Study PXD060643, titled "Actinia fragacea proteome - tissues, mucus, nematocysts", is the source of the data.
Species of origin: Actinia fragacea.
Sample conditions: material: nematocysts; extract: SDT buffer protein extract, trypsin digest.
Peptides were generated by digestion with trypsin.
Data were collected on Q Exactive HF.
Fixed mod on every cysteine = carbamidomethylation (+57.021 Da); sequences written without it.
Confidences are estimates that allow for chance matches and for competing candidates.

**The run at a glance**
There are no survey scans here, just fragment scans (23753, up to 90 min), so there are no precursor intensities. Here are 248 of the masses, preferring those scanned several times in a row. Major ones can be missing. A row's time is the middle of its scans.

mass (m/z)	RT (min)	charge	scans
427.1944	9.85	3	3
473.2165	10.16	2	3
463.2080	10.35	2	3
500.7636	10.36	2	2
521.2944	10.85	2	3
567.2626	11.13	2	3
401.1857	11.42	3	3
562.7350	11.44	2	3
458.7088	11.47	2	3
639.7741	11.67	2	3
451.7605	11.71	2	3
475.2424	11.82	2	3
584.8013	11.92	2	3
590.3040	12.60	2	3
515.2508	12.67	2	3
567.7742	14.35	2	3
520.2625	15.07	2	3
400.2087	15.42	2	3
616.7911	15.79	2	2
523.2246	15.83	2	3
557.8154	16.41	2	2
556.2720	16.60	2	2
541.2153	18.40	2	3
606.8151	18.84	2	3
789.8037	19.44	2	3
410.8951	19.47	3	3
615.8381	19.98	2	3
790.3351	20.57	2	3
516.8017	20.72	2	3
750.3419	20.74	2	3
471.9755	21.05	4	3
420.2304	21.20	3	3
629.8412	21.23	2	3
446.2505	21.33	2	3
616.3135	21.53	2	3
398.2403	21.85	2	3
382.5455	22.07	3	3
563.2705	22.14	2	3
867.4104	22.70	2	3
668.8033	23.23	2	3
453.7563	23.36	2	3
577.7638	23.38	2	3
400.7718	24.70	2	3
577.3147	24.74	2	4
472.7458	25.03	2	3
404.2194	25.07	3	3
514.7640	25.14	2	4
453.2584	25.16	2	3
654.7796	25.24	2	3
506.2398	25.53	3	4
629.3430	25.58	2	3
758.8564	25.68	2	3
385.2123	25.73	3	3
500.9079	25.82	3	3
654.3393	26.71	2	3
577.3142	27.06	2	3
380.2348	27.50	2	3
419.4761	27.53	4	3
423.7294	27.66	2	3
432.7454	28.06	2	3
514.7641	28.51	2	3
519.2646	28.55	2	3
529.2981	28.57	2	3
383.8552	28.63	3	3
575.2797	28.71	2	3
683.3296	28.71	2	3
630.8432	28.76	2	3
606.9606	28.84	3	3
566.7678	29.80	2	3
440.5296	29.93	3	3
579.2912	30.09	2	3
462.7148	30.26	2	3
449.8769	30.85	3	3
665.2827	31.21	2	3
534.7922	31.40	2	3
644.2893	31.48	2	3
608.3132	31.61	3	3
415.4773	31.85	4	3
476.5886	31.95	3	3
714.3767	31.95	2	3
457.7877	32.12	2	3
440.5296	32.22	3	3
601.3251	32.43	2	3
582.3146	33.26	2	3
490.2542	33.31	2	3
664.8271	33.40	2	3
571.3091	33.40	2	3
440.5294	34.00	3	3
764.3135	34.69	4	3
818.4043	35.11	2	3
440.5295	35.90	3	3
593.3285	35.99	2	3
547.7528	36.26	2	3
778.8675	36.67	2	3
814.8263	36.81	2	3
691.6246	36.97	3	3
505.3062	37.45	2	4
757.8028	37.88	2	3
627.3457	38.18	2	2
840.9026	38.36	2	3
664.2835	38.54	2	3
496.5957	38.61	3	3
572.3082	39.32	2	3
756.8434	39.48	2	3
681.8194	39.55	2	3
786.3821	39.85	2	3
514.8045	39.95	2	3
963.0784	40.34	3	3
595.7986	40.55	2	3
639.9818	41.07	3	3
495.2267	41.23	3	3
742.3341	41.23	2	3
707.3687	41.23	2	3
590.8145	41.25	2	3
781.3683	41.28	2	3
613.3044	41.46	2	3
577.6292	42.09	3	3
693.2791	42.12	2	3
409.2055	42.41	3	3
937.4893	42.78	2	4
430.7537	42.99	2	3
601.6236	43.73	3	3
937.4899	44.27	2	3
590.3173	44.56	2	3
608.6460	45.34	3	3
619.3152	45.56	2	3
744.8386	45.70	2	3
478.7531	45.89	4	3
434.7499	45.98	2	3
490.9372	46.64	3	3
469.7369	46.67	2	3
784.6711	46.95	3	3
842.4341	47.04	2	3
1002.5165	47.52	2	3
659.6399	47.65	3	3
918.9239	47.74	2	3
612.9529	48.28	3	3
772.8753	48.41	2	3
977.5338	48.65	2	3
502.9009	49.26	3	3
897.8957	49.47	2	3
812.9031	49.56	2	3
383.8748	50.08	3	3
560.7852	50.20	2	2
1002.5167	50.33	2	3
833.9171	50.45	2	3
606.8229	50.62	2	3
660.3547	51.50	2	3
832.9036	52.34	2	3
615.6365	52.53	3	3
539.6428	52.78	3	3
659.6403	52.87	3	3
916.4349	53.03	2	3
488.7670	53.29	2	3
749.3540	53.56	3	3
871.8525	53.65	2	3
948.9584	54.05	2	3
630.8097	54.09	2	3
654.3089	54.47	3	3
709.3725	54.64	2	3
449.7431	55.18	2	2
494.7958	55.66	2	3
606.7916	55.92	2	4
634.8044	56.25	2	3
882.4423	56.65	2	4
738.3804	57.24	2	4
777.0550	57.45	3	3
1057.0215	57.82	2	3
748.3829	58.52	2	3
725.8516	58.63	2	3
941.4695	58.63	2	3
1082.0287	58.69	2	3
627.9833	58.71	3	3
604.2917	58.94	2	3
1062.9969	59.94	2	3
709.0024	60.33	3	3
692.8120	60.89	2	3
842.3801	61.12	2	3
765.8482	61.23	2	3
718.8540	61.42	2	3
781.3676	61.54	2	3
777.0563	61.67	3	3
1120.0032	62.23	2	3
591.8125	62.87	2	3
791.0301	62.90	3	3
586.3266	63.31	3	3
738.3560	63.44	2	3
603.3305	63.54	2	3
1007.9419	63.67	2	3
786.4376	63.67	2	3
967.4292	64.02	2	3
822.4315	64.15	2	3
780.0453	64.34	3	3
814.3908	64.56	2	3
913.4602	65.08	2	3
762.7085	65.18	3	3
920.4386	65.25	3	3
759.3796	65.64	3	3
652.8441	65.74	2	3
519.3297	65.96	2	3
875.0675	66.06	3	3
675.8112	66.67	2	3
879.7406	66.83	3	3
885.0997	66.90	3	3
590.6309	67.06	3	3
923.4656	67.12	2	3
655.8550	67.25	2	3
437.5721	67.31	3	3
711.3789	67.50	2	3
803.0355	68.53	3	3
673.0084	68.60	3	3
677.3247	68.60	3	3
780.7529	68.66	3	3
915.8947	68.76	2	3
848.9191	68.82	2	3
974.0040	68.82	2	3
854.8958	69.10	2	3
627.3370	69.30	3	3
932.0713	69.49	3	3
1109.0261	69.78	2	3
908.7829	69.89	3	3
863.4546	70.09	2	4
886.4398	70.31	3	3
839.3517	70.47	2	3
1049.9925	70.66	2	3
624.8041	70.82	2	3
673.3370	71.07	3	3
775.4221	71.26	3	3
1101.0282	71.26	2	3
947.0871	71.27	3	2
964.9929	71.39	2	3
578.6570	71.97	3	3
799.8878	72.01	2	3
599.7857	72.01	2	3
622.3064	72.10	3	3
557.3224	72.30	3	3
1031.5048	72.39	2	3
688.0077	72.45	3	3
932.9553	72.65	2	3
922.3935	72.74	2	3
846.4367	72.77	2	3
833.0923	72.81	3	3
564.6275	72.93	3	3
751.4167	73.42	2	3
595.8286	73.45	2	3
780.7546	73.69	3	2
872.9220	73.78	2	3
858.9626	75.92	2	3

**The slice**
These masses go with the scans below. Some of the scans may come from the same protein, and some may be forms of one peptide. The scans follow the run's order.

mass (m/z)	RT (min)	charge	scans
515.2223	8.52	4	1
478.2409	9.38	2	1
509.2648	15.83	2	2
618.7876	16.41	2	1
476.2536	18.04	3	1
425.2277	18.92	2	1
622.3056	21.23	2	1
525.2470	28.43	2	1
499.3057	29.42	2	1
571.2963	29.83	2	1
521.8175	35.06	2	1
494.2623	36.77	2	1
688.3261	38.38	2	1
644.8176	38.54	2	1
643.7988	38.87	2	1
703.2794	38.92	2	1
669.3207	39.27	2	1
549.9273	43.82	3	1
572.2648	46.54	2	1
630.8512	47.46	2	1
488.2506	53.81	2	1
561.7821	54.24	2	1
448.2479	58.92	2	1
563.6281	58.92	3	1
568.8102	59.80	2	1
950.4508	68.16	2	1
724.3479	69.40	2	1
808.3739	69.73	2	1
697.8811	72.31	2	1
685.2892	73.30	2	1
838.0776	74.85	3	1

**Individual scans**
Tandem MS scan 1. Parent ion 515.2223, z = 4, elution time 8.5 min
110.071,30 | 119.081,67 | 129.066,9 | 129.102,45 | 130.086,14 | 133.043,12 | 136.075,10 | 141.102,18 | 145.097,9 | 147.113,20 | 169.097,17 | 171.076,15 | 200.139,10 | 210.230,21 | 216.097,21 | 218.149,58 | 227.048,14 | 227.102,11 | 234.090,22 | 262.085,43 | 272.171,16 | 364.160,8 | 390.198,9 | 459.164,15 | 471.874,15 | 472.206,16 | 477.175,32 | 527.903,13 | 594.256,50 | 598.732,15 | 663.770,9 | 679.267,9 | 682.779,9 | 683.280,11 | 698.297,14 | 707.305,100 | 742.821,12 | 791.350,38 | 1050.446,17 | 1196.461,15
Candidate sequences:
  TCTNPAPEHGGKECEGDAK - 0.99
Source protein: Coadhesin-like (LOC116291854, A0A6P8HJ95, Actinia tenebrosa)
Assignments: 147.113 = y1, 218.149 = y2, 390.198 = y4, 679.267 = y6, 1050.446 = y10, 594.256 = y11^2, 707.305 = y13^2, 471.874 = y13^3, 742.821 = y14^2, 791.350 = y15^2, 527.903 = y15^3, 262.085 = b2, 477.175 = b4, 129.102 = y1-H2O, 130.086 = y1-NH3, 200.139 = y2-H2O, 698.297 = y13-H2O^2, 459.164 = b4-H2O, 234.090 = a2, 141.102 = int(PA-CO), 169.097 = int(PA), 216.097 = int(TN), 227.102 = int(PE), 364.160 = int(PEH), 110.071 = immonium H, 133.043 = immonium C(cam), 472.206 = y13^3 M+1

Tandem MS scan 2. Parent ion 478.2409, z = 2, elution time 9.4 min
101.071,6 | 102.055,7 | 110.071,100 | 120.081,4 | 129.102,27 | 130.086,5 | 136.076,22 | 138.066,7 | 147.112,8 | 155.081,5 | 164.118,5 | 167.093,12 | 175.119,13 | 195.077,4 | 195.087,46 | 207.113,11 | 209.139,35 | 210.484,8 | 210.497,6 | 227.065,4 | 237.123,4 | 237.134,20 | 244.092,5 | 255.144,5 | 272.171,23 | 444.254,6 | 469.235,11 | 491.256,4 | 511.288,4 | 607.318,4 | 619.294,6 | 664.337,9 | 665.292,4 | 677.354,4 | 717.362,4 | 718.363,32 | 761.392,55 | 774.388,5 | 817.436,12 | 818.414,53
Candidate sequences:
  HGPGYATPR - 0.99
Source protein: Methanethiol oxidase (LOC116301526, A0A6P8IIG1, Actinia tenebrosa)
Assignments: 175.119 = y1, 272.171 = y2, 444.254 = y4, 607.318 = y5, 664.337 = y6, 761.392 = y7, 818.414 = y8, 195.087 = b2, 255.144 = y2-NH3, 167.093 = a2, 469.235 = p-H2O^2, 155.081 = int(GP), 110.071 = immonium H, 136.076 = immonium Y

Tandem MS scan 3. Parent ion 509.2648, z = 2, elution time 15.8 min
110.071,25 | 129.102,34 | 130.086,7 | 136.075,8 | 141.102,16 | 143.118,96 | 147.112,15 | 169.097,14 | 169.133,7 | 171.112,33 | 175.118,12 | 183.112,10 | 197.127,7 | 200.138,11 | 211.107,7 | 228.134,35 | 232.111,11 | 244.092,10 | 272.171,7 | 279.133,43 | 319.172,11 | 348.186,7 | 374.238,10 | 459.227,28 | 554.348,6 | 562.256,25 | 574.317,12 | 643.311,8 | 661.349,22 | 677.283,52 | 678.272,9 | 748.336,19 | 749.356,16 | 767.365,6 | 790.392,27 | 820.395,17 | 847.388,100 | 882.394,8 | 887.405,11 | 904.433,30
Candidate sequences:
  INESAENIK - 0.99
Source protein: Phosphatidylinositol 4,5-bisphosphate 5-phosphatase A-like (LOC116305212, A0A6P8IYP9, Actinia tenebrosa)
Assignments: 147.112 = y1, 374.238 = y3, 574.317 = y5, 661.349 = y6, 790.392 = y7, 904.433 = y8, 228.134 = b2, 129.102 = y1-H2O, 130.086 = y1-NH3, 887.405 = y8-NH3, 211.107 = b2-NH3, 200.138 = a2

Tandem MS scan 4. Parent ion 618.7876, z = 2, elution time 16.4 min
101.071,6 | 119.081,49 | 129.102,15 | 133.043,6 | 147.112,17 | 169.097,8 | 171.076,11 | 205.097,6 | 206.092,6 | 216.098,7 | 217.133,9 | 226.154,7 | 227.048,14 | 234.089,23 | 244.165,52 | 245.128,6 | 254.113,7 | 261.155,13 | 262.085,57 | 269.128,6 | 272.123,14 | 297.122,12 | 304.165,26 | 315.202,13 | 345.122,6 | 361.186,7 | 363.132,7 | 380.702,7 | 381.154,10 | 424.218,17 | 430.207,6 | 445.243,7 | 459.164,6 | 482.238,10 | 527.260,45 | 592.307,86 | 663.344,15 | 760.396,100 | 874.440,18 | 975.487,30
Candidate sequences:
  TCTNPAPAYGGK - 0.99
Source protein: Coadhesin-like (LOC116291854, A0A6P8HJ95, Actinia tenebrosa)
Assignments: 147.112 = y1, 261.155 = y3, 424.218 = y4, 592.307 = y6, 663.344 = y7, 760.396 = y8, 380.702 = y8^2, 874.440 = y9, 975.487 = y10, 262.085 = b2, 363.132 = b3, 129.102 = y1-H2O, 345.122 = b3-H2O, 459.164 = b4-H2O, 234.089 = a2, 169.097 = int(PA), 216.098 = int(TN), 133.043 = immonium C(cam)

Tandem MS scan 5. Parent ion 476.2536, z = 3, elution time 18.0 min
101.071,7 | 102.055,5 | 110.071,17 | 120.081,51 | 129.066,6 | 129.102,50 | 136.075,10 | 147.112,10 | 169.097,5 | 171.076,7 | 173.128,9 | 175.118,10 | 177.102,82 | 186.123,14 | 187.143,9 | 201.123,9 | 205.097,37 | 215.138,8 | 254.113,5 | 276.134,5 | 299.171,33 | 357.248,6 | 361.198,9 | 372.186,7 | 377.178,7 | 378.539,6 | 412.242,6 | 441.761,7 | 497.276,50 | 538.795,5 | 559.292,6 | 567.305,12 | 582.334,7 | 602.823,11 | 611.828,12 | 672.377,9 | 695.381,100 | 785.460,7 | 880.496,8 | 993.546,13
Candidate sequences:
  GFAGTP(ox)GKP(ox)GPVGPR - 0.90
Source protein: Collagen alpha-1(I) chain-like isoform X1 (LOC116299574, A0A6P8IAA5, Actinia tenebrosa)
Assignments: 175.118 = y1, 582.334 = y6, 695.381 = y7, 412.242 = y8^2, 880.496 = y9, 993.546 = y10, 497.276 = y10^2, 611.828 = y13^2, 205.097 = b2, 276.134 = b3, 538.795 = y11-H2O^2, 567.305 = y12-H2O^2, 602.823 = y13-H2O^2, 177.102 = a2, 101.071 = int(AG-CO), 129.066 = int(AG), 171.076 = int(P(ox)G), 186.123 = int(GK), 299.171 = int(P(ox)GK), 377.178 = int(FAGT), 120.081 = immonium F

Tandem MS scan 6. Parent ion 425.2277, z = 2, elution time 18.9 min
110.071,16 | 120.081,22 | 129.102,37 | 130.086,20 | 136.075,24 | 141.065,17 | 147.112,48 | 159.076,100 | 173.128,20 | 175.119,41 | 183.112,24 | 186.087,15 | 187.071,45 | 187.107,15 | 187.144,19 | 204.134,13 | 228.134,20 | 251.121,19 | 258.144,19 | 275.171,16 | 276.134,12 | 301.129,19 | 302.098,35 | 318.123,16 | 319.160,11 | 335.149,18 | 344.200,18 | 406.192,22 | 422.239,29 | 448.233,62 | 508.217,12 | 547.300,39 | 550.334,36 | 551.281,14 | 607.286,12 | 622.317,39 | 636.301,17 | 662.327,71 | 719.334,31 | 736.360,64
Candidate sequences:
  LNAEFQK - 0.75
  INAEFQK - 0.20
The I/L forms fit the peaks equally well.
Source protein: Leukocyte elastase inhibitor-like (LOC116293968, A0A6P8HXD8, Actinia tenebrosa)
Assignments for the leading candidate: 147.112 = y1, 275.171 = y2, 422.239 = y3, 551.281 = y4, 622.317 = y5, 736.360 = y6, 228.134 = b2, 129.102 = y1-H2O, 130.086 = y1-NH3, 258.144 = y2-NH3, 719.334 = y6-NH3, 120.081 = immonium F
Probable second peptide in the scan: DADVICR/2 at m/z 424.70, with 175.119 = y1, 187.071 = b2, 302.098 = b3, 335.149 = y2, 448.233 = y3, 547.300 = y4, 662.327 = y5

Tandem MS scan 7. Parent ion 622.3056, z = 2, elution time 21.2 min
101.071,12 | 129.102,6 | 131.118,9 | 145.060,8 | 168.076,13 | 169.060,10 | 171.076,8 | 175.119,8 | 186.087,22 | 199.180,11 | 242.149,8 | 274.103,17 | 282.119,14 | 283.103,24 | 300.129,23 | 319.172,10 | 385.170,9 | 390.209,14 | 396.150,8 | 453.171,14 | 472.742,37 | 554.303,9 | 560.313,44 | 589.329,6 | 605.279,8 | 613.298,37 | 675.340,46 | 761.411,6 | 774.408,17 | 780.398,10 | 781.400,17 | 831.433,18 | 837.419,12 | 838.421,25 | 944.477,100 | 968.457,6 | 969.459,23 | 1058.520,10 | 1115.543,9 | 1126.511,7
Candidate sequences:
  QGNP(ox)GVDGLAGSR - 0.90
Source protein: Collagen alpha-1(I) chain-like isoform X1 (LOC116299574, A0A6P8IAA5, Actinia tenebrosa)
Assignments: 175.119 = y1, 319.172 = y3, 390.209 = y4, 560.313 = y6, 675.340 = y7, 774.408 = y8, 831.433 = y9, 944.477 = y10, 472.742 = y10^2, 1058.520 = y11, 1115.543 = y12, 186.087 = b2, 300.129 = b3, 168.076 = b2-H2O, 169.060 = b2-NH3, 282.119 = b3-H2O, 283.103 = b3-NH3, 396.150 = b4-NH3, 453.171 = b5-NH3, 101.071 = a1, 613.298 = p-H2O^2, 145.060 = int(GS), 171.076 = int(P(ox)G), 242.149 = int(GLA), 385.170 = int(P(ox)GVD)

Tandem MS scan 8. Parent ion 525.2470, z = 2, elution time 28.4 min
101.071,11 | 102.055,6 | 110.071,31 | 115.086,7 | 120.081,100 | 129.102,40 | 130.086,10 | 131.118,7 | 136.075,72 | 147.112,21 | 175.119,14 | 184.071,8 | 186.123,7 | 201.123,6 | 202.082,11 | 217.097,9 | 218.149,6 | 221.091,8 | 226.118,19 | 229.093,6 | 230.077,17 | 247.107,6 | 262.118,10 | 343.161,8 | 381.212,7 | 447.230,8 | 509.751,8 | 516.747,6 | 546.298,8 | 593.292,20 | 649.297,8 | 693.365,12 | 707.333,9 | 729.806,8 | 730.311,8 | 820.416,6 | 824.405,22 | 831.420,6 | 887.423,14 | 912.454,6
Candidate sequences:
  NDLNPDFSK - 0.99
Source protein: Copine-3 (LOC116306839, A0A6P8J029, Actinia tenebrosa)
Assignments: 147.112 = y1, 381.212 = y3, 593.292 = y5, 707.333 = y6, 820.416 = y7, 230.077 = b2, 343.161 = b3, 129.102 = y1-H2O, 130.086 = y1-NH3, 202.082 = a2, 120.081 = immonium F

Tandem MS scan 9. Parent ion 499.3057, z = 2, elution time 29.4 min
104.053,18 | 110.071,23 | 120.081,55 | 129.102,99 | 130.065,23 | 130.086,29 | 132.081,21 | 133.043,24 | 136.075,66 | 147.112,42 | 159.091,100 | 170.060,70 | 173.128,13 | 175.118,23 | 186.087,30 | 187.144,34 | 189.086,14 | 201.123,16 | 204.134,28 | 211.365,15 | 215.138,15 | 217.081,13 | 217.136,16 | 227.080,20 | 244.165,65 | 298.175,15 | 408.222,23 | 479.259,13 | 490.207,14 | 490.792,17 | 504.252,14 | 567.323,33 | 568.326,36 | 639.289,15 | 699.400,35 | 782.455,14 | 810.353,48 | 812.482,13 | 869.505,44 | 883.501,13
Candidate sequences:
  KGLDLINPK - 0.99
Source protein: Copine-3 (LOC116306839, A0A6P8J029, Actinia tenebrosa)
Assignments: 147.112 = y1, 244.165 = y2, 699.400 = y6, 812.482 = y7, 869.505 = y8, 129.102 = y1-H2O, 130.086 = y1-NH3, 490.792 = p-NH3^2

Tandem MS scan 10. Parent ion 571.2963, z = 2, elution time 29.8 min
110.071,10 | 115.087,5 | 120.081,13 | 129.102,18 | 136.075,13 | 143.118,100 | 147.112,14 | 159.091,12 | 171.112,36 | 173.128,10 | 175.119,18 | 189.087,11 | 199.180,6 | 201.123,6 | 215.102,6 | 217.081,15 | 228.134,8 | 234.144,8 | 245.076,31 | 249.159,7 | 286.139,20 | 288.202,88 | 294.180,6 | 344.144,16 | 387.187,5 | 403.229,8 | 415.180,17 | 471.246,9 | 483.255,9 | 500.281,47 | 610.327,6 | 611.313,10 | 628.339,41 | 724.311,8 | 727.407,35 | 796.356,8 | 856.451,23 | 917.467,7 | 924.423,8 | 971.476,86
Candidate sequences:
  AVDEVQPDLR - 0.99
Source protein: Vacuolar protein sorting-associated protein 28 homolog (LOC116287306, A0A6P8HBG2, Actinia tenebrosa)
Assignments: 175.119 = y1, 288.202 = y2, 403.229 = y3, 500.281 = y4, 628.339 = y5, 727.407 = y6, 856.451 = y7, 971.476 = y8, 171.112 = b2, 286.139 = b3, 415.180 = b4, 483.255 = y4-NH3, 610.327 = y5-H2O, 611.313 = y5-NH3, 143.118 = a2, 387.187 = a4, 215.102 = int(VD), 217.081 = int(DE-CO), 228.134 = int(VQ), 245.076 = int(DE), 344.144 = int(VDE)

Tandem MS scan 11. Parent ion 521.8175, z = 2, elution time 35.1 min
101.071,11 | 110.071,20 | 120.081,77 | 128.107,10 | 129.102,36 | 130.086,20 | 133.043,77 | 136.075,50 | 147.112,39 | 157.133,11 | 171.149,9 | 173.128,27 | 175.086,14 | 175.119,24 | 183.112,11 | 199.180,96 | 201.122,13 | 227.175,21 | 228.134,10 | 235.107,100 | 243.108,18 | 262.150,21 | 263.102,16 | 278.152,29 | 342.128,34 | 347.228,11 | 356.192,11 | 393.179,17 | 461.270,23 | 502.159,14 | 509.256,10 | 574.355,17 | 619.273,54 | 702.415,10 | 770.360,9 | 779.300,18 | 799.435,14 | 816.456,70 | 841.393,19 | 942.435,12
Candidate sequences:
  LINQINSLK - 0.99
Source protein: CAP-Gly domain-containing linker protein 1-like (LOC116296118, A0A6P8I5A1, Actinia tenebrosa)
Assignments: 147.112 = y1, 347.228 = y3, 461.270 = y4, 574.355 = y5, 702.415 = y6, 816.456 = y7, 227.175 = b2, 129.102 = y1-H2O, 130.086 = y1-NH3, 799.435 = y7-NH3, 199.180 = a2, 356.192 = int(INQ), 101.071 = immonium Q

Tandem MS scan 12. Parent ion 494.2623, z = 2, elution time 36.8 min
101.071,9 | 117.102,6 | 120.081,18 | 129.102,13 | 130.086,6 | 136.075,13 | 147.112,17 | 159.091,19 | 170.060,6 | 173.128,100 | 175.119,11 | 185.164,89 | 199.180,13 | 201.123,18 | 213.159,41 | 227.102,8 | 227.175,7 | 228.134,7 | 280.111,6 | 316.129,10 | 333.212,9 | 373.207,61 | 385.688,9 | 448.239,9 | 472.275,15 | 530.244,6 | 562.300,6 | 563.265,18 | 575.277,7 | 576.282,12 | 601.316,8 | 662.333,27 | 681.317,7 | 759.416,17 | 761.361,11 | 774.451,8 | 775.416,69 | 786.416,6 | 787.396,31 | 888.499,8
Candidate sequences:
  TVWEVPEK - 0.99
Source protein: mitogen-activated protein kinase (LOC116289446, A0A6P8H765, Actinia tenebrosa)
Assignments: 147.112 = y1, 373.207 = y3, 472.275 = y4, 601.316 = y5, 787.396 = y6, 201.123 = b2, 129.102 = y1-H2O, 130.086 = y1-NH3, 385.688 = y6-NH3^2, 173.128 = a2, 159.091 = immonium W
Probable second peptide in the scan: VILVDDSVK/2 at m/z 494.29, with 213.159 = b2, 333.212 = y3, 448.239 = y4, 563.265 = y5, 662.333 = y6, 775.416 = y7, 888.499 = y8

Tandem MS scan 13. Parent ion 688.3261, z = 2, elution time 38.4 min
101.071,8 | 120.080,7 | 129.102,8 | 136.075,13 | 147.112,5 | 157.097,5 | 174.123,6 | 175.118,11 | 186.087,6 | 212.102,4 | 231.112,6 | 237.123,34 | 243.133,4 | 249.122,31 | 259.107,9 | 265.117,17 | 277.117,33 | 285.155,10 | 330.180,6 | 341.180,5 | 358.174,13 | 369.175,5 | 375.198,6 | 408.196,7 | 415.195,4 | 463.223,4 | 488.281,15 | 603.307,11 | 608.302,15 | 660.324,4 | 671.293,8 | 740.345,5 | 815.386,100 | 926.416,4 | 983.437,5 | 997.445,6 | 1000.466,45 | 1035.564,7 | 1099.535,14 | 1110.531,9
Candidate sequences:
  TYIEQMPNYSK selected as M+2 - 0.55
  something else - 0.45
Source protein: mitogen-activated protein kinase (LOC116289446, A0A6P8H765, Actinia tenebrosa), if the peptide is right
Assignments: 147.112 = y1, 608.302 = y5, 265.117 = b2, 129.102 = y1-H2O, 237.123 = a2, 101.071 = immonium Q, 136.075 = immonium Y

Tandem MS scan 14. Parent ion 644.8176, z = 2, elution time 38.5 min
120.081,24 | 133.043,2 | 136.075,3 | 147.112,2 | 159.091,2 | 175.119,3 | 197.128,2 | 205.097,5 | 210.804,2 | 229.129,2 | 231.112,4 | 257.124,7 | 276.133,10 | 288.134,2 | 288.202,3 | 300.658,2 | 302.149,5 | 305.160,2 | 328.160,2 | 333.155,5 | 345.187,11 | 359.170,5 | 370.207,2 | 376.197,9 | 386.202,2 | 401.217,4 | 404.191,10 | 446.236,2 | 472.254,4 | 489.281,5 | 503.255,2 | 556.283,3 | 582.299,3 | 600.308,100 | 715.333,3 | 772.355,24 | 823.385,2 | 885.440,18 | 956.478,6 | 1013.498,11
Candidate sequences:
  GAFGALGDPGTP(ox)GR - 0.70
  something else - 0.30
Source protein: Collagen alpha-1(I) chain-like isoform X1 (LOC116299574, A0A6P8IAA5, Actinia tenebrosa), if the peptide is right
Assignments: 175.119 = y1, 345.187 = y3, 446.236 = y4, 503.255 = y5, 600.308 = y6, 715.333 = y7, 772.355 = y8, 885.440 = y9, 956.478 = y10, 1013.498 = y11, 276.133 = b3, 333.155 = b4, 404.191 = b5, 328.160 = y3-NH3, 582.299 = y6-H2O, 556.283 = b7-H2O, 305.160 = a4, 376.197 = a5, 205.097 = int(FG), 120.081 = immonium F

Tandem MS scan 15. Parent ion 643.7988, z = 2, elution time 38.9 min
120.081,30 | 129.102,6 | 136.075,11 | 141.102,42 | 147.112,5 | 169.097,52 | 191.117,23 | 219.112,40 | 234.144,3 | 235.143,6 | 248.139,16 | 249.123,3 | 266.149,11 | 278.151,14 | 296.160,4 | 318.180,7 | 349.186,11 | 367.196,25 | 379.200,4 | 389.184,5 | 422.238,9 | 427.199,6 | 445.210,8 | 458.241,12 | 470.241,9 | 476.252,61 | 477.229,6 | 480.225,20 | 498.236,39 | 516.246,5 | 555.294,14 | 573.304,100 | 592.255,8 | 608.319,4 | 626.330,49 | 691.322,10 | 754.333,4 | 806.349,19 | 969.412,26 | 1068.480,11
Candidate sequences:
  FAVYDVDNESK - 0.99
Source protein: Copine-3 (LOC116306839, A0A6P8J029, Actinia tenebrosa)
Assignments: 147.112 = y1, 234.144 = y2, 477.229 = y4, 592.255 = y5, 691.322 = y6, 806.349 = y7, 969.412 = y8, 1068.480 = y9, 219.112 = b2, 318.180 = b3, 129.102 = y1-H2O, 191.117 = a2, 120.081 = immonium F, 136.075 = immonium Y

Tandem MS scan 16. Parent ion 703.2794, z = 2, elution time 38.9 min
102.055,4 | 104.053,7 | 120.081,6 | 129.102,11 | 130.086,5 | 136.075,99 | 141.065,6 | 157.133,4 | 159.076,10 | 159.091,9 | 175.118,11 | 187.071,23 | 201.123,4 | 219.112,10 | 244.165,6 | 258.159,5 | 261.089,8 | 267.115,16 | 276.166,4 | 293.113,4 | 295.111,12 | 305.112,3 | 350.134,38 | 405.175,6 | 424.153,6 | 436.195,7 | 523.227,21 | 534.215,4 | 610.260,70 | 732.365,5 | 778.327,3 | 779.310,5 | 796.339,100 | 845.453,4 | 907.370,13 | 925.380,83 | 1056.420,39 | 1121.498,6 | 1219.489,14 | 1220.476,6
Candidate sequences:
  GEYMEWSSCTR - 0.99
Source protein: Coadhesin-like (LOC116291854, A0A6P8HJ95, Actinia tenebrosa)
Assignments: 175.118 = y1, 276.166 = y2, 436.195 = y3, 523.227 = y4, 610.260 = y5, 796.339 = y6, 925.380 = y7, 1056.420 = y8, 1219.489 = y9, 187.071 = b2, 350.134 = b3, 778.327 = y6-H2O, 779.310 = y6-NH3, 907.370 = y7-H2O, 159.076 = a2, 261.089 = int(ME), 267.115 = int(YM-CO), 293.113 = int(EY), 295.111 = int(YM), 424.153 = int(EYM), 102.055 = immonium E, 104.053 = immonium M, 136.075 = immonium Y, 159.091 = immonium W

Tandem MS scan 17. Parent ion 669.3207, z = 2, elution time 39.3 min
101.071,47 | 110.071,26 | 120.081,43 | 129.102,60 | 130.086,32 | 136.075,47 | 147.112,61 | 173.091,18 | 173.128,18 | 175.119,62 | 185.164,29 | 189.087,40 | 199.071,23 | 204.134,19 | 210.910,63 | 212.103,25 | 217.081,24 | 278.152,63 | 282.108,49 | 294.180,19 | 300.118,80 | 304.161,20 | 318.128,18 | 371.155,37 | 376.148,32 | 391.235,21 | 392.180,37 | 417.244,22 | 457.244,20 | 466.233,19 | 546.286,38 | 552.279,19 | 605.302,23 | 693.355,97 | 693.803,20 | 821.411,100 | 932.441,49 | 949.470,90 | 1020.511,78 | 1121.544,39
Candidate sequences:
  DTTAQQFELER - 0.99
Source protein: Rab GTPase-binding effector protein 1-like (LOC116288885, A0A6P8HGA1, Actinia tenebrosa)
Assignments: 175.119 = y1, 304.161 = y2, 417.244 = y3, 546.286 = y4, 693.355 = y5, 821.411 = y6, 949.470 = y7, 1020.511 = y8, 1121.544 = y9, 217.081 = b2, 318.128 = b3, 932.441 = y7-NH3, 466.233 = y7-H2O^2, 552.279 = y9-H2O^2, 199.071 = b2-H2O, 300.118 = b3-H2O, 371.155 = b4-H2O, 189.087 = a2, 173.091 = int(TA), 101.071 = immonium Q, 120.081 = immonium F

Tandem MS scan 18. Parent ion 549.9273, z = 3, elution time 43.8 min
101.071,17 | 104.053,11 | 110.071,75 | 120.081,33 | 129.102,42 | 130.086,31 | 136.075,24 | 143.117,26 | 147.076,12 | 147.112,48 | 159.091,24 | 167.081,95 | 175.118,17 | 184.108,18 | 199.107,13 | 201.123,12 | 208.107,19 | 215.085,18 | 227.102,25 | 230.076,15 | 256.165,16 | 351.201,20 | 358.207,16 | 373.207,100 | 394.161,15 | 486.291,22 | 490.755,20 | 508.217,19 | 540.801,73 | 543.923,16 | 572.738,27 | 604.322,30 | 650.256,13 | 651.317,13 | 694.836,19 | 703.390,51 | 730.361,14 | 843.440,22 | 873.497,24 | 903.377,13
Candidate sequences:
  QMSSSFHLDEIPEK - 0.99
Source protein: Leukocyte elastase inhibitor-like (LOC116293968, A0A6P8HXD8, Actinia tenebrosa)
Assignments: 147.112 = y1, 373.207 = y3, 486.291 = y4, 730.361 = y6, 843.440 = y7, 490.755 = y8^2, 651.317 = y11^2, 694.836 = y12^2, 129.102 = y1-H2O, 130.086 = y1-NH3, 650.256 = b6-H2O, 394.161 = b7-H2O^2, 508.217 = b9-H2O^2, 572.738 = b10-H2O^2, 101.071 = a1, 543.923 = p-H2O^3, 199.107 = int(PE-CO), 227.102 = int(PE), 104.053 = immonium M, 110.071 = immonium H, 120.081 = immonium F

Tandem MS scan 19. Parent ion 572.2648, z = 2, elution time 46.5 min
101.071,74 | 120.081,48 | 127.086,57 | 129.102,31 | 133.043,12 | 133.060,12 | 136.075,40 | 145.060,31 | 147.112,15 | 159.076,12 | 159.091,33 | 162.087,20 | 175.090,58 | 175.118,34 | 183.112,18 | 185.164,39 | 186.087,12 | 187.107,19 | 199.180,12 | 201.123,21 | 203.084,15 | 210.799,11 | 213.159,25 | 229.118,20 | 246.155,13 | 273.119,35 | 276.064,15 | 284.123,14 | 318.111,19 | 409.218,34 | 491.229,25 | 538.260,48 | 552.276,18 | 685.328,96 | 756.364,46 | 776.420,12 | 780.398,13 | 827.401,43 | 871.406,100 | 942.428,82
Candidate sequences:
  SGQWFEYAR - 0.99
Source protein: Copine-3 (LOC116306839, A0A6P8J029, Actinia tenebrosa)
Assignments: 175.118 = y1, 246.155 = y2, 409.218 = y3, 538.260 = y4, 685.328 = y5, 871.406 = y6, 145.060 = b2, 273.119 = b3, 491.229 = y7-H2O^2, 186.087 = int(GQ), 101.071 = immonium Q, 120.081 = immonium F, 136.075 = immonium Y, 159.091 = immonium W
Probable second peptide in the scan: AMDAGFETFR/2 at m/z 572.76, with 203.084 = b2, 318.111 = b3, 552.276 = y4, 756.364 = y6, 827.401 = y7, 942.428 = y8

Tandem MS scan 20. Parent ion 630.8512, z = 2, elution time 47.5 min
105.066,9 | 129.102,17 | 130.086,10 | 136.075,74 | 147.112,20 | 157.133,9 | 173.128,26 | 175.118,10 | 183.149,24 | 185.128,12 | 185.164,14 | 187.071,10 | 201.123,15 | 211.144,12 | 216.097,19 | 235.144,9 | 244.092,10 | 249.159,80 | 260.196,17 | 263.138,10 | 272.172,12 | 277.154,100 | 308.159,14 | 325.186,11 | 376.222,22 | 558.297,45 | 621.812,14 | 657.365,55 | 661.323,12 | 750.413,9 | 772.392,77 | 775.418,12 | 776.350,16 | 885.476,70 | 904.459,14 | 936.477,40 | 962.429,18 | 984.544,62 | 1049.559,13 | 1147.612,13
Candidate sequences:
  IYVIDVGTQPR - 0.99
Source protein: Methanethiol oxidase (LOC116301526, A0A6P8IIG1, Actinia tenebrosa)
Assignments: 175.118 = y1, 272.172 = y2, 558.297 = y5, 657.365 = y6, 772.392 = y7, 885.476 = y8, 984.544 = y9, 1147.612 = y10, 277.154 = b2, 376.222 = b3, 249.159 = a2, 235.144 = int(YV-CO), 263.138 = int(YV), 136.075 = immonium Y

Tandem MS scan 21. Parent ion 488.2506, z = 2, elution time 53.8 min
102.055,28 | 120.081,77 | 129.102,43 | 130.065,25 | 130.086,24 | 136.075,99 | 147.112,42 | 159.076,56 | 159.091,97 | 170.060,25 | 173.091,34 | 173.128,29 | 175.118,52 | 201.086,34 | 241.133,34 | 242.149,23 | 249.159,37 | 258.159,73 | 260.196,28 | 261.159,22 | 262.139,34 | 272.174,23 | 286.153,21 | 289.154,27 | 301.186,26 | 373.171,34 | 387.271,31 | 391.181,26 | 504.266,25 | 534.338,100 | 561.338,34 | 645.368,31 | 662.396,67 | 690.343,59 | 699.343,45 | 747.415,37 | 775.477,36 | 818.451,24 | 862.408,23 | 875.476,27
Candidate sequences:
  WVWIEDK - 0.99
Source protein: Coadhesin-like (LOC116291854, A0A6P8HJ95, Actinia tenebrosa)
Assignments: 147.112 = y1, 262.139 = y2, 391.181 = y3, 504.266 = y4, 690.343 = y5, 286.153 = b2, 129.102 = y1-H2O, 130.086 = y1-NH3, 373.171 = y3-H2O, 258.159 = a2, 102.055 = immonium E, 159.091 = immonium W
Probable second peptide in the scan: TGAWFLGPK/2 at m/z 488.77, with 159.076 = b2, 301.186 = y3, 561.338 = y5, 747.415 = y6, 818.451 = y7, 875.476 = y8

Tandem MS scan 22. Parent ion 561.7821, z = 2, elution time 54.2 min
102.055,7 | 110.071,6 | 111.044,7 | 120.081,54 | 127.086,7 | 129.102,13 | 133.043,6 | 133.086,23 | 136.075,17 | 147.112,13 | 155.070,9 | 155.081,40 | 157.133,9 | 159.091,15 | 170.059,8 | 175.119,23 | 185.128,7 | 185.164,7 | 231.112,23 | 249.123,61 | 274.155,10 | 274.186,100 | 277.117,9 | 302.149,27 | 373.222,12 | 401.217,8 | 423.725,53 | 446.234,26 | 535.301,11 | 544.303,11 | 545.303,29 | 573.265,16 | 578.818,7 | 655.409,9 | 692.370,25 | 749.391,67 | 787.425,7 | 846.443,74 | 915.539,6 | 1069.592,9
Candidate sequences:
  EFPGFVGDVR - 0.99
Source protein: Alanine--glyoxylate aminotransferase 2, mitochondrial (LOC116306337, A0A6P8J3S5, Actinia tenebrosa)
Assignments: 175.119 = y1, 274.186 = y2, 446.234 = y4, 545.303 = y5, 692.370 = y6, 749.391 = y7, 846.443 = y8, 423.725 = y8^2, 277.117 = b2, 102.055 = a1, 249.123 = a2, 127.086 = int(PG-CO), 155.081 = int(PG), 302.149 = int(FPG), 401.217 = int(PGFV), 573.265 = int(PGFVGD), 120.081 = immonium F

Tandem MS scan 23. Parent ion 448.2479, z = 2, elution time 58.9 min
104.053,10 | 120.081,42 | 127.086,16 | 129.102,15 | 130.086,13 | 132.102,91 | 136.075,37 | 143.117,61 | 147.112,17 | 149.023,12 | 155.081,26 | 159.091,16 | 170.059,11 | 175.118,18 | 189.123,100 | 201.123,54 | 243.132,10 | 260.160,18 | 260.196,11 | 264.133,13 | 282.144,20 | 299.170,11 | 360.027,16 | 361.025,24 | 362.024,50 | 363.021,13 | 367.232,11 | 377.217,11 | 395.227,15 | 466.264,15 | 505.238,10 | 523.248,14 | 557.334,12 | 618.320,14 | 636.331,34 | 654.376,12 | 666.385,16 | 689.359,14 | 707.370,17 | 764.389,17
Candidate sequences:
  GPSPPSLAGL - 0.99
Source protein: Copine-3 (LOC116306839, A0A6P8J029, Actinia tenebrosa)
Assignments: 132.102 = y1, 189.123 = y2, 260.160 = y3, 557.334 = y6, 654.376 = y7, 155.081 = b2, 523.248 = b6, 636.331 = b7, 707.370 = b8, 764.389 = b9, 505.238 = b6-H2O, 618.320 = b7-H2O, 689.359 = b8-H2O, 127.086 = a2, 201.123 = int(SL), 264.133 = int(PSP-H2O), 282.144 = int(PSP), 395.227 = int(PPSL), 466.264 = int(PPSLA)

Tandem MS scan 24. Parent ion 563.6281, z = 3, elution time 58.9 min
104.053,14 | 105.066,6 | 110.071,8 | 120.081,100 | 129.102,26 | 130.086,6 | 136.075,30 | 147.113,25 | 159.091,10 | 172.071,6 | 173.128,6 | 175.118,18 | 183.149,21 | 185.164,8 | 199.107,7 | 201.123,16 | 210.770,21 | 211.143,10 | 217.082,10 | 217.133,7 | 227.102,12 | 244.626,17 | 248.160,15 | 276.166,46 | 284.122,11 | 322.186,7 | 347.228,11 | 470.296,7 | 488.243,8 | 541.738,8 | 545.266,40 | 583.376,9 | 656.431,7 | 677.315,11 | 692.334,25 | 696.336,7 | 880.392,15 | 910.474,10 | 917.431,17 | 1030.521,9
Candidate sequences:
  IKDLIPEGMFGPDTR - 0.99
Source protein: Leukocyte elastase inhibitor-like (LOC116293968, A0A6P8HXD8, Actinia tenebrosa)
Assignments: 175.118 = y1, 276.166 = y2, 488.243 = y4, 244.626 = y4^2, 545.266 = y5, 692.334 = y6, 880.392 = y8, 470.296 = b4, 583.376 = b5, 183.149 = int(IP-CO), 199.107 = int(PE-CO), 211.143 = int(IP), 217.082 = int(DT), 227.102 = int(PE), 284.122 = int(PEG), 104.053 = immonium M, 120.081 = immonium F

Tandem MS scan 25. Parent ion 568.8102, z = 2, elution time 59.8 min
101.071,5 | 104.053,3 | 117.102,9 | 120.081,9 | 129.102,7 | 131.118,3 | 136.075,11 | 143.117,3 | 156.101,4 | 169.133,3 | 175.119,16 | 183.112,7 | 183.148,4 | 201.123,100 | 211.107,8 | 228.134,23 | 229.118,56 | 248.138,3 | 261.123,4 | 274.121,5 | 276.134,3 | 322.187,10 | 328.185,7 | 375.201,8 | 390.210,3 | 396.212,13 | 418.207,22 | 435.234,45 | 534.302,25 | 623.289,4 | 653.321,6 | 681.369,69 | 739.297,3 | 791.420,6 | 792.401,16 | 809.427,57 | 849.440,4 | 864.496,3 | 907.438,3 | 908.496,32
Candidate sequences:
  DIVQFVP(ox)FR - 0.90
Source protein: Copine-3 (LOC116306839, A0A6P8J029, Actinia tenebrosa)
Assignments: 175.119 = y1, 322.187 = y2, 435.234 = y3, 534.302 = y4, 681.369 = y5, 809.427 = y6, 908.496 = y7, 229.118 = b2, 328.185 = b3, 418.207 = y3-NH3, 792.401 = y6-NH3, 211.107 = b2-H2O, 201.123 = a2, 228.134 = int(VQ), 248.138 = int(QF-CO), 261.123 = int(P(ox)F), 276.134 = int(QF), 375.201 = int(VQF), 101.071 = immonium Q, 120.081 = immonium F

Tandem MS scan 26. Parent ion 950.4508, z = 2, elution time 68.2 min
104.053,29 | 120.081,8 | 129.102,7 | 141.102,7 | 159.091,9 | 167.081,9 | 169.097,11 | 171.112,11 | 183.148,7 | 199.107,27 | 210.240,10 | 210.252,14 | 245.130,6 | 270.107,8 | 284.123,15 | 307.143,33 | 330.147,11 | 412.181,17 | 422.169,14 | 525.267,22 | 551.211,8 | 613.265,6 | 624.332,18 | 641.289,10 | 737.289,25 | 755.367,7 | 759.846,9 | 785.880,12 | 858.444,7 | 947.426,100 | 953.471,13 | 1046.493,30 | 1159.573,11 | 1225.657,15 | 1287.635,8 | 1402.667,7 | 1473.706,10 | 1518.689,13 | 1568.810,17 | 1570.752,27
Candidate sequences:
  TPMPADQIVPIWEDCK - 0.99
Source protein: Alanine--glyoxylate aminotransferase 2, mitochondrial (LOC116306337, A0A6P8J3S5, Actinia tenebrosa)
Assignments: 307.143 = y2, 422.169 = y3, 551.211 = y4, 737.289 = y5, 947.426 = y7, 1046.493 = y8, 1159.573 = y9, 1287.635 = y10, 1402.667 = y11, 1473.706 = y12, 1570.752 = y13, 785.880 = y13^2, 199.107 = b2, 330.147 = b3, 613.265 = b6, 953.471 = b9, 129.102 = y1-H2O, 171.112 = a2, 141.102 = int(PA-CO), 169.097 = int(PA), 284.123 = int(PAD), 412.181 = int(PADQ), 525.267 = int(PADQI), 624.332 = int(PADQIV), 641.289 = int(PIWED), 104.053 = immonium M, 159.091 = immonium W

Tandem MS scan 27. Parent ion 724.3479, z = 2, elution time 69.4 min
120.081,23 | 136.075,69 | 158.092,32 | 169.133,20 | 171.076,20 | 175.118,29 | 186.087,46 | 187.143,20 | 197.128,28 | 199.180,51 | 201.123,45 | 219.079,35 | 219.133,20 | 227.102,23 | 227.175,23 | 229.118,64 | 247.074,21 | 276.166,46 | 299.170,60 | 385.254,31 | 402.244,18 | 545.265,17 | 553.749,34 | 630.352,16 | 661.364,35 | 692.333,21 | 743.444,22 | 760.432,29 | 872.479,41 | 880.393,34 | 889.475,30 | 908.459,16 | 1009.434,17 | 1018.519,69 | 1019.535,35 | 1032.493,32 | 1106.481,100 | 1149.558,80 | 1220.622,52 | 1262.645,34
Compared with scan 24, the neutral mass is about 241.18 Da lighter. Recurring here: scan 24's y1, y2, y5, y6 and y8. Shifted by that mass: scan 24's b4 to 229.118 (b2 here).
Candidate sequences:
  DLIPEGMFGPDTR - 0.99
Source protein: Leukocyte elastase inhibitor-like (LOC116293968, A0A6P8HXD8, Actinia tenebrosa)
Assignments: 175.118 = y1, 276.166 = y2, 545.265 = y5, 692.333 = y6, 880.393 = y8, 1009.434 = y9, 1106.481 = y10, 553.749 = y10^2, 229.118 = b2, 158.092 = y1-NH3, 201.123 = a2, 120.081 = immonium F
Probable second peptide in the scan: NALMEEVFEPIR/2 at m/z 724.37, with 186.087 = b2, 299.170 = b3, 385.254 = y3, 661.364 = y5, 760.432 = y6, 889.475 = y7, 1018.519 = y8, 1149.558 = y9, 1262.645 = y10

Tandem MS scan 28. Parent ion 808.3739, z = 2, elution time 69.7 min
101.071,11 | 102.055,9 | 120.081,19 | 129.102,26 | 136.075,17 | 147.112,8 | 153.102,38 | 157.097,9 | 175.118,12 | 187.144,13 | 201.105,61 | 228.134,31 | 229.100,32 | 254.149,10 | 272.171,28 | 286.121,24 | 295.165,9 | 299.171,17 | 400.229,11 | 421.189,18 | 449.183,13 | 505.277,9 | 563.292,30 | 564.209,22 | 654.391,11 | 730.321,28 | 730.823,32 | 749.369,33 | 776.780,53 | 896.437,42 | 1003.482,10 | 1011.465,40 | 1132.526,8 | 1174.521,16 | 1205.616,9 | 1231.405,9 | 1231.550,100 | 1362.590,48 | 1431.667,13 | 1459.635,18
Candidate sequences:
  GVPMGYDFWYQPR - 0.99
Source protein: Methanethiol oxidase (LOC116301526, A0A6P8IIG1, Actinia tenebrosa)
Assignments: 175.118 = y1, 272.171 = y2, 400.229 = y3, 563.292 = y4, 749.369 = y5, 896.437 = y6, 1011.465 = y7, 1174.521 = y8, 1231.550 = y9, 1362.590 = y10, 1459.635 = y11, 730.321 = y11^2, 157.097 = b2, 254.149 = b3, 129.102 = a2, 201.105 = int(PM-CO), 229.100 = int(PM), 286.121 = int(PMG), 449.183 = int(DFW), 564.209 = int(PMGYD), 101.071 = immonium Q, 120.081 = immonium F, 136.075 = immonium Y, 730.823 = y11^2 M+1

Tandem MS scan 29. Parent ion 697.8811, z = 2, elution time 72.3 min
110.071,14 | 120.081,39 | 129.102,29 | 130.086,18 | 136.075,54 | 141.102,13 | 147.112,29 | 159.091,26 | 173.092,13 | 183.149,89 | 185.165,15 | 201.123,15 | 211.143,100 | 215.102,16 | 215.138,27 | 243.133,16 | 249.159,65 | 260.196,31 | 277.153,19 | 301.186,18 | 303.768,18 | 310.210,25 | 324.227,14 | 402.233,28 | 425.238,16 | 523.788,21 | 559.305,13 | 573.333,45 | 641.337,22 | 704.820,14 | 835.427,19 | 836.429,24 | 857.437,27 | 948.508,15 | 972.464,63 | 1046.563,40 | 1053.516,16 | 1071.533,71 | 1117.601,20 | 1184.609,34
Candidate sequences:
  LPIVDFATYDIK - 0.99
Source protein: Collagen alpha-1(I) chain-like isoform X1 (LOC116299574, A0A6P8IAA5, Actinia tenebrosa)
Assignments: 147.112 = y1, 260.196 = y2, 857.437 = y7, 972.464 = y8, 1071.533 = y9, 1184.609 = y10, 641.337 = y11^2, 211.143 = b2, 324.227 = b3, 129.102 = y1-H2O, 130.086 = y1-NH3, 1053.516 = y9-H2O, 183.149 = a2, 173.092 = int(AT), 215.102 = int(VD), 310.210 = int(PIV), 425.238 = int(PIVD), 120.081 = immonium F, 136.075 = immonium Y

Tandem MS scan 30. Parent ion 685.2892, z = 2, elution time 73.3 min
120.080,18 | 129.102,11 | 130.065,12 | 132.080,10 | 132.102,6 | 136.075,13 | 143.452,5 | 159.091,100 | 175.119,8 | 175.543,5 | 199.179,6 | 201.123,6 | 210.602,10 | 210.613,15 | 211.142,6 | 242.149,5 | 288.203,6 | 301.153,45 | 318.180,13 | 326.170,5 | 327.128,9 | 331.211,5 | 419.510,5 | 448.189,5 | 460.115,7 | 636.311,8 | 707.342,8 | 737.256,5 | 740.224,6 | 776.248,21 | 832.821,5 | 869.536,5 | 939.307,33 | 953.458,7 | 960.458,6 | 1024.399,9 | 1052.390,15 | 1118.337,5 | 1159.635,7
Candidate sequences:
  YPGGDCSSDIWI - 0.75
  something else - 0.25
Source protein: Methanethiol oxidase (LOC116301526, A0A6P8IIG1, Actinia tenebrosa), if the peptide is right
Assignments: 132.102 = y1, 318.180 = y2, 737.256 = b7, 939.307 = b9, 1052.390 = b10, 1024.399 = a10, 327.128 = int(PGGD), 136.075 = immonium Y, 159.091 = immonium W

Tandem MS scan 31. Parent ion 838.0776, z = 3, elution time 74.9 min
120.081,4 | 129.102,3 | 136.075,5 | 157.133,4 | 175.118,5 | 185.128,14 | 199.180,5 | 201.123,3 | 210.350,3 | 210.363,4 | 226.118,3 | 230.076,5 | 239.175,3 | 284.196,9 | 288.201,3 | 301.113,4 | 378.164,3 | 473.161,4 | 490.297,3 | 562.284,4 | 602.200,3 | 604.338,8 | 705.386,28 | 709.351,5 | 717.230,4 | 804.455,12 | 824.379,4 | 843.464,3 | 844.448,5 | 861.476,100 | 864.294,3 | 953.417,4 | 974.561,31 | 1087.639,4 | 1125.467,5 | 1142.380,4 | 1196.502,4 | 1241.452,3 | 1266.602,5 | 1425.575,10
Candidate sequences:
  IAVYDFDEGDANDLIGVTNTTLR - 0.99
Source protein: Copine-3 (LOC116306839, A0A6P8J029, Actinia tenebrosa)
Assignments: 175.118 = y1, 288.201 = y2, 490.297 = y4, 604.338 = y5, 705.386 = y6, 804.455 = y7, 861.476 = y8, 974.561 = y9, 1087.639 = y10, 185.128 = b2, 284.196 = b3, 562.284 = b5, 709.351 = b6, 824.379 = b7, 953.417 = b8, 1125.467 = b10, 1196.502 = b11, 1425.575 = b13, 843.464 = y8-H2O, 844.448 = y8-NH3, 157.133 = a2, 201.123 = int(VT), 230.076 = int(ND), 301.113 = int(DAN), 378.164 = int(VYD), 120.081 = immonium F, 136.075 = immonium Y

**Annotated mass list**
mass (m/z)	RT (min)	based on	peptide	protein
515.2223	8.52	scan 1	TCTNPAPEHGGKECEGDAK	Coadhesin-like (A0A6P8HJ95)
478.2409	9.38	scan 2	HGPGYATPR	Methanethiol oxidase (A0A6P8IIG1)
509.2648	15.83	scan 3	INESAENIK	Phosphatidylinositol 4,5-bisphosphate 5-phosphatase A-like (A0A6P8IYP9)
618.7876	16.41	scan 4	TCTNPAPAYGGK	Coadhesin-like (A0A6P8HJ95)
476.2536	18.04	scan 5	GFAGTP(ox)GKP(ox)GPVGPR	Collagen alpha-1(I) chain-like isoform X1 (A0A6P8IAA5)
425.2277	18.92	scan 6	LNAEFQK (I or L uncertain)	Leukocyte elastase inhibitor-like (A0A6P8HXD8)
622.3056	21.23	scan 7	QGNP(ox)GVDGLAGSR	Collagen alpha-1(I) chain-like isoform X1 (A0A6P8IAA5)
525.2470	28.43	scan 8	NDLNPDFSK	Copine-3 (A0A6P8J029)
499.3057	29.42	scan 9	KGLDLINPK	Copine-3 (A0A6P8J029)
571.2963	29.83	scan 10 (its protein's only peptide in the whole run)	AVDEVQPDLR	Vacuolar protein sorting-associated protein 28 homolog (A0A6P8HBG2) (rests on one peptide)
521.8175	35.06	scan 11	LINQINSLK	CAP-Gly domain-containing linker protein 1-like (A0A6P8I5A1)
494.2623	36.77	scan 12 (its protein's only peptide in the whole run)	TVWEVPEK	mitogen-activated protein kinase (A0A6P8H765) (rests on one peptide)
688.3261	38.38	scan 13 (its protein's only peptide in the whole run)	TYIEQMPNYSK selected as M+2 (uncertain)	mitogen-activated protein kinase (A0A6P8H765), if the peptide is right (rests on one peptide)
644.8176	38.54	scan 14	GAFGALGDPGTP(ox)GR (uncertain)	Collagen alpha-1(I) chain-like isoform X1 (A0A6P8IAA5), if the peptide is right
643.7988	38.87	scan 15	FAVYDVDNESK	Copine-3 (A0A6P8J029)
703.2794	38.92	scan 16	GEYMEWSSCTR	Coadhesin-like (A0A6P8HJ95)
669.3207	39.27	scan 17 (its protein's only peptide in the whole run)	DTTAQQFELER	Rab GTPase-binding effector protein 1-like (A0A6P8HGA1) (rests on one peptide)
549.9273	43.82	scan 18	QMSSSFHLDEIPEK	Leukocyte elastase inhibitor-like (A0A6P8HXD8)
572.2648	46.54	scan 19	SGQWFEYAR	Copine-3 (A0A6P8J029)
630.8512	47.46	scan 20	IYVIDVGTQPR	Methanethiol oxidase (A0A6P8IIG1)
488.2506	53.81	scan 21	WVWIEDK	Coadhesin-like (A0A6P8HJ95)
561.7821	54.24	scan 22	EFPGFVGDVR	Alanine--glyoxylate aminotransferase 2, mitochondrial (A0A6P8J3S5)
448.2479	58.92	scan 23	GPSPPSLAGL	Copine-3 (A0A6P8J029)
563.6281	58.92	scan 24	IKDLIPEGMFGPDTR	Leukocyte elastase inhibitor-like (A0A6P8HXD8)
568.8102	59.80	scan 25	DIVQFVP(ox)FR	Copine-3 (A0A6P8J029)
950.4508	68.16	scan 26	TPMPADQIVPIWEDCK	Alanine--glyoxylate aminotransferase 2, mitochondrial (A0A6P8J3S5)
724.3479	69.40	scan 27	DLIPEGMFGPDTR	Leukocyte elastase inhibitor-like (A0A6P8HXD8)
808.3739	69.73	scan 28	GVPMGYDFWYQPR	Methanethiol oxidase (A0A6P8IIG1)
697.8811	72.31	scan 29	LPIVDFATYDIK	Collagen alpha-1(I) chain-like isoform X1 (A0A6P8IAA5)
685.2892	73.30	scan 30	YPGGDCSSDIWI (uncertain)	Methanethiol oxidase (A0A6P8IIG1), if the peptide is right
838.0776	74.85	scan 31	IAVYDFDEGDANDLIGVTNTTLR	Copine-3 (A0A6P8J029)

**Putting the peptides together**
- Scans 1, 4, 16 and 21: 4 peptides of Coadhesin-like (LOC116291854, A0A6P8HJ95, Actinia tenebrosa). These scans cover residues 91-109, 298-309, 526-536 and 593-599 of its 611 residues.
- Scans 2, 20 and 28: 3 peptides of Methanethiol oxidase (LOC116301526, A0A6P8IIG1, Actinia tenebrosa). These scans cover residues 16-24, 112-122 and 191-203 of its 480 residues. Scan 30 may belong here too.
- Scans 5, 7 and 29: 3 peptides of Collagen alpha-1(I) chain-like isoform X1 (LOC116299574, A0A6P8IAA5, Actinia tenebrosa). These scans cover residues 339-351, 685-699 and 1634-1645 of its 1659 residues. Scan 14 may belong here too.
- Scans 6, 18, 24 and 27: 4 peptides of Leukocyte elastase inhibitor-like (LOC116293968, A0A6P8HXD8, Actinia tenebrosa). These scans cover residues 91-104, 106-112 and 185-199 of its 418 residues.
- Scans 8, 9, 15, 19, 23, 25 and 31: 7 peptides of Copine-3 (LOC116306839, A0A6P8J029, Actinia tenebrosa). These scans cover residues 38-46, 52-60, 76-86, 209-231, 241-249, 480-488 and 526-535 of its 535 residues.
- Scans 22 and 26: 2 peptides of Alanine--glyoxylate aminotransferase 2, mitochondrial (LOC116306337, A0A6P8J3S5, Actinia tenebrosa). These scans cover residues 416-425 and 443-458 of its 506 residues.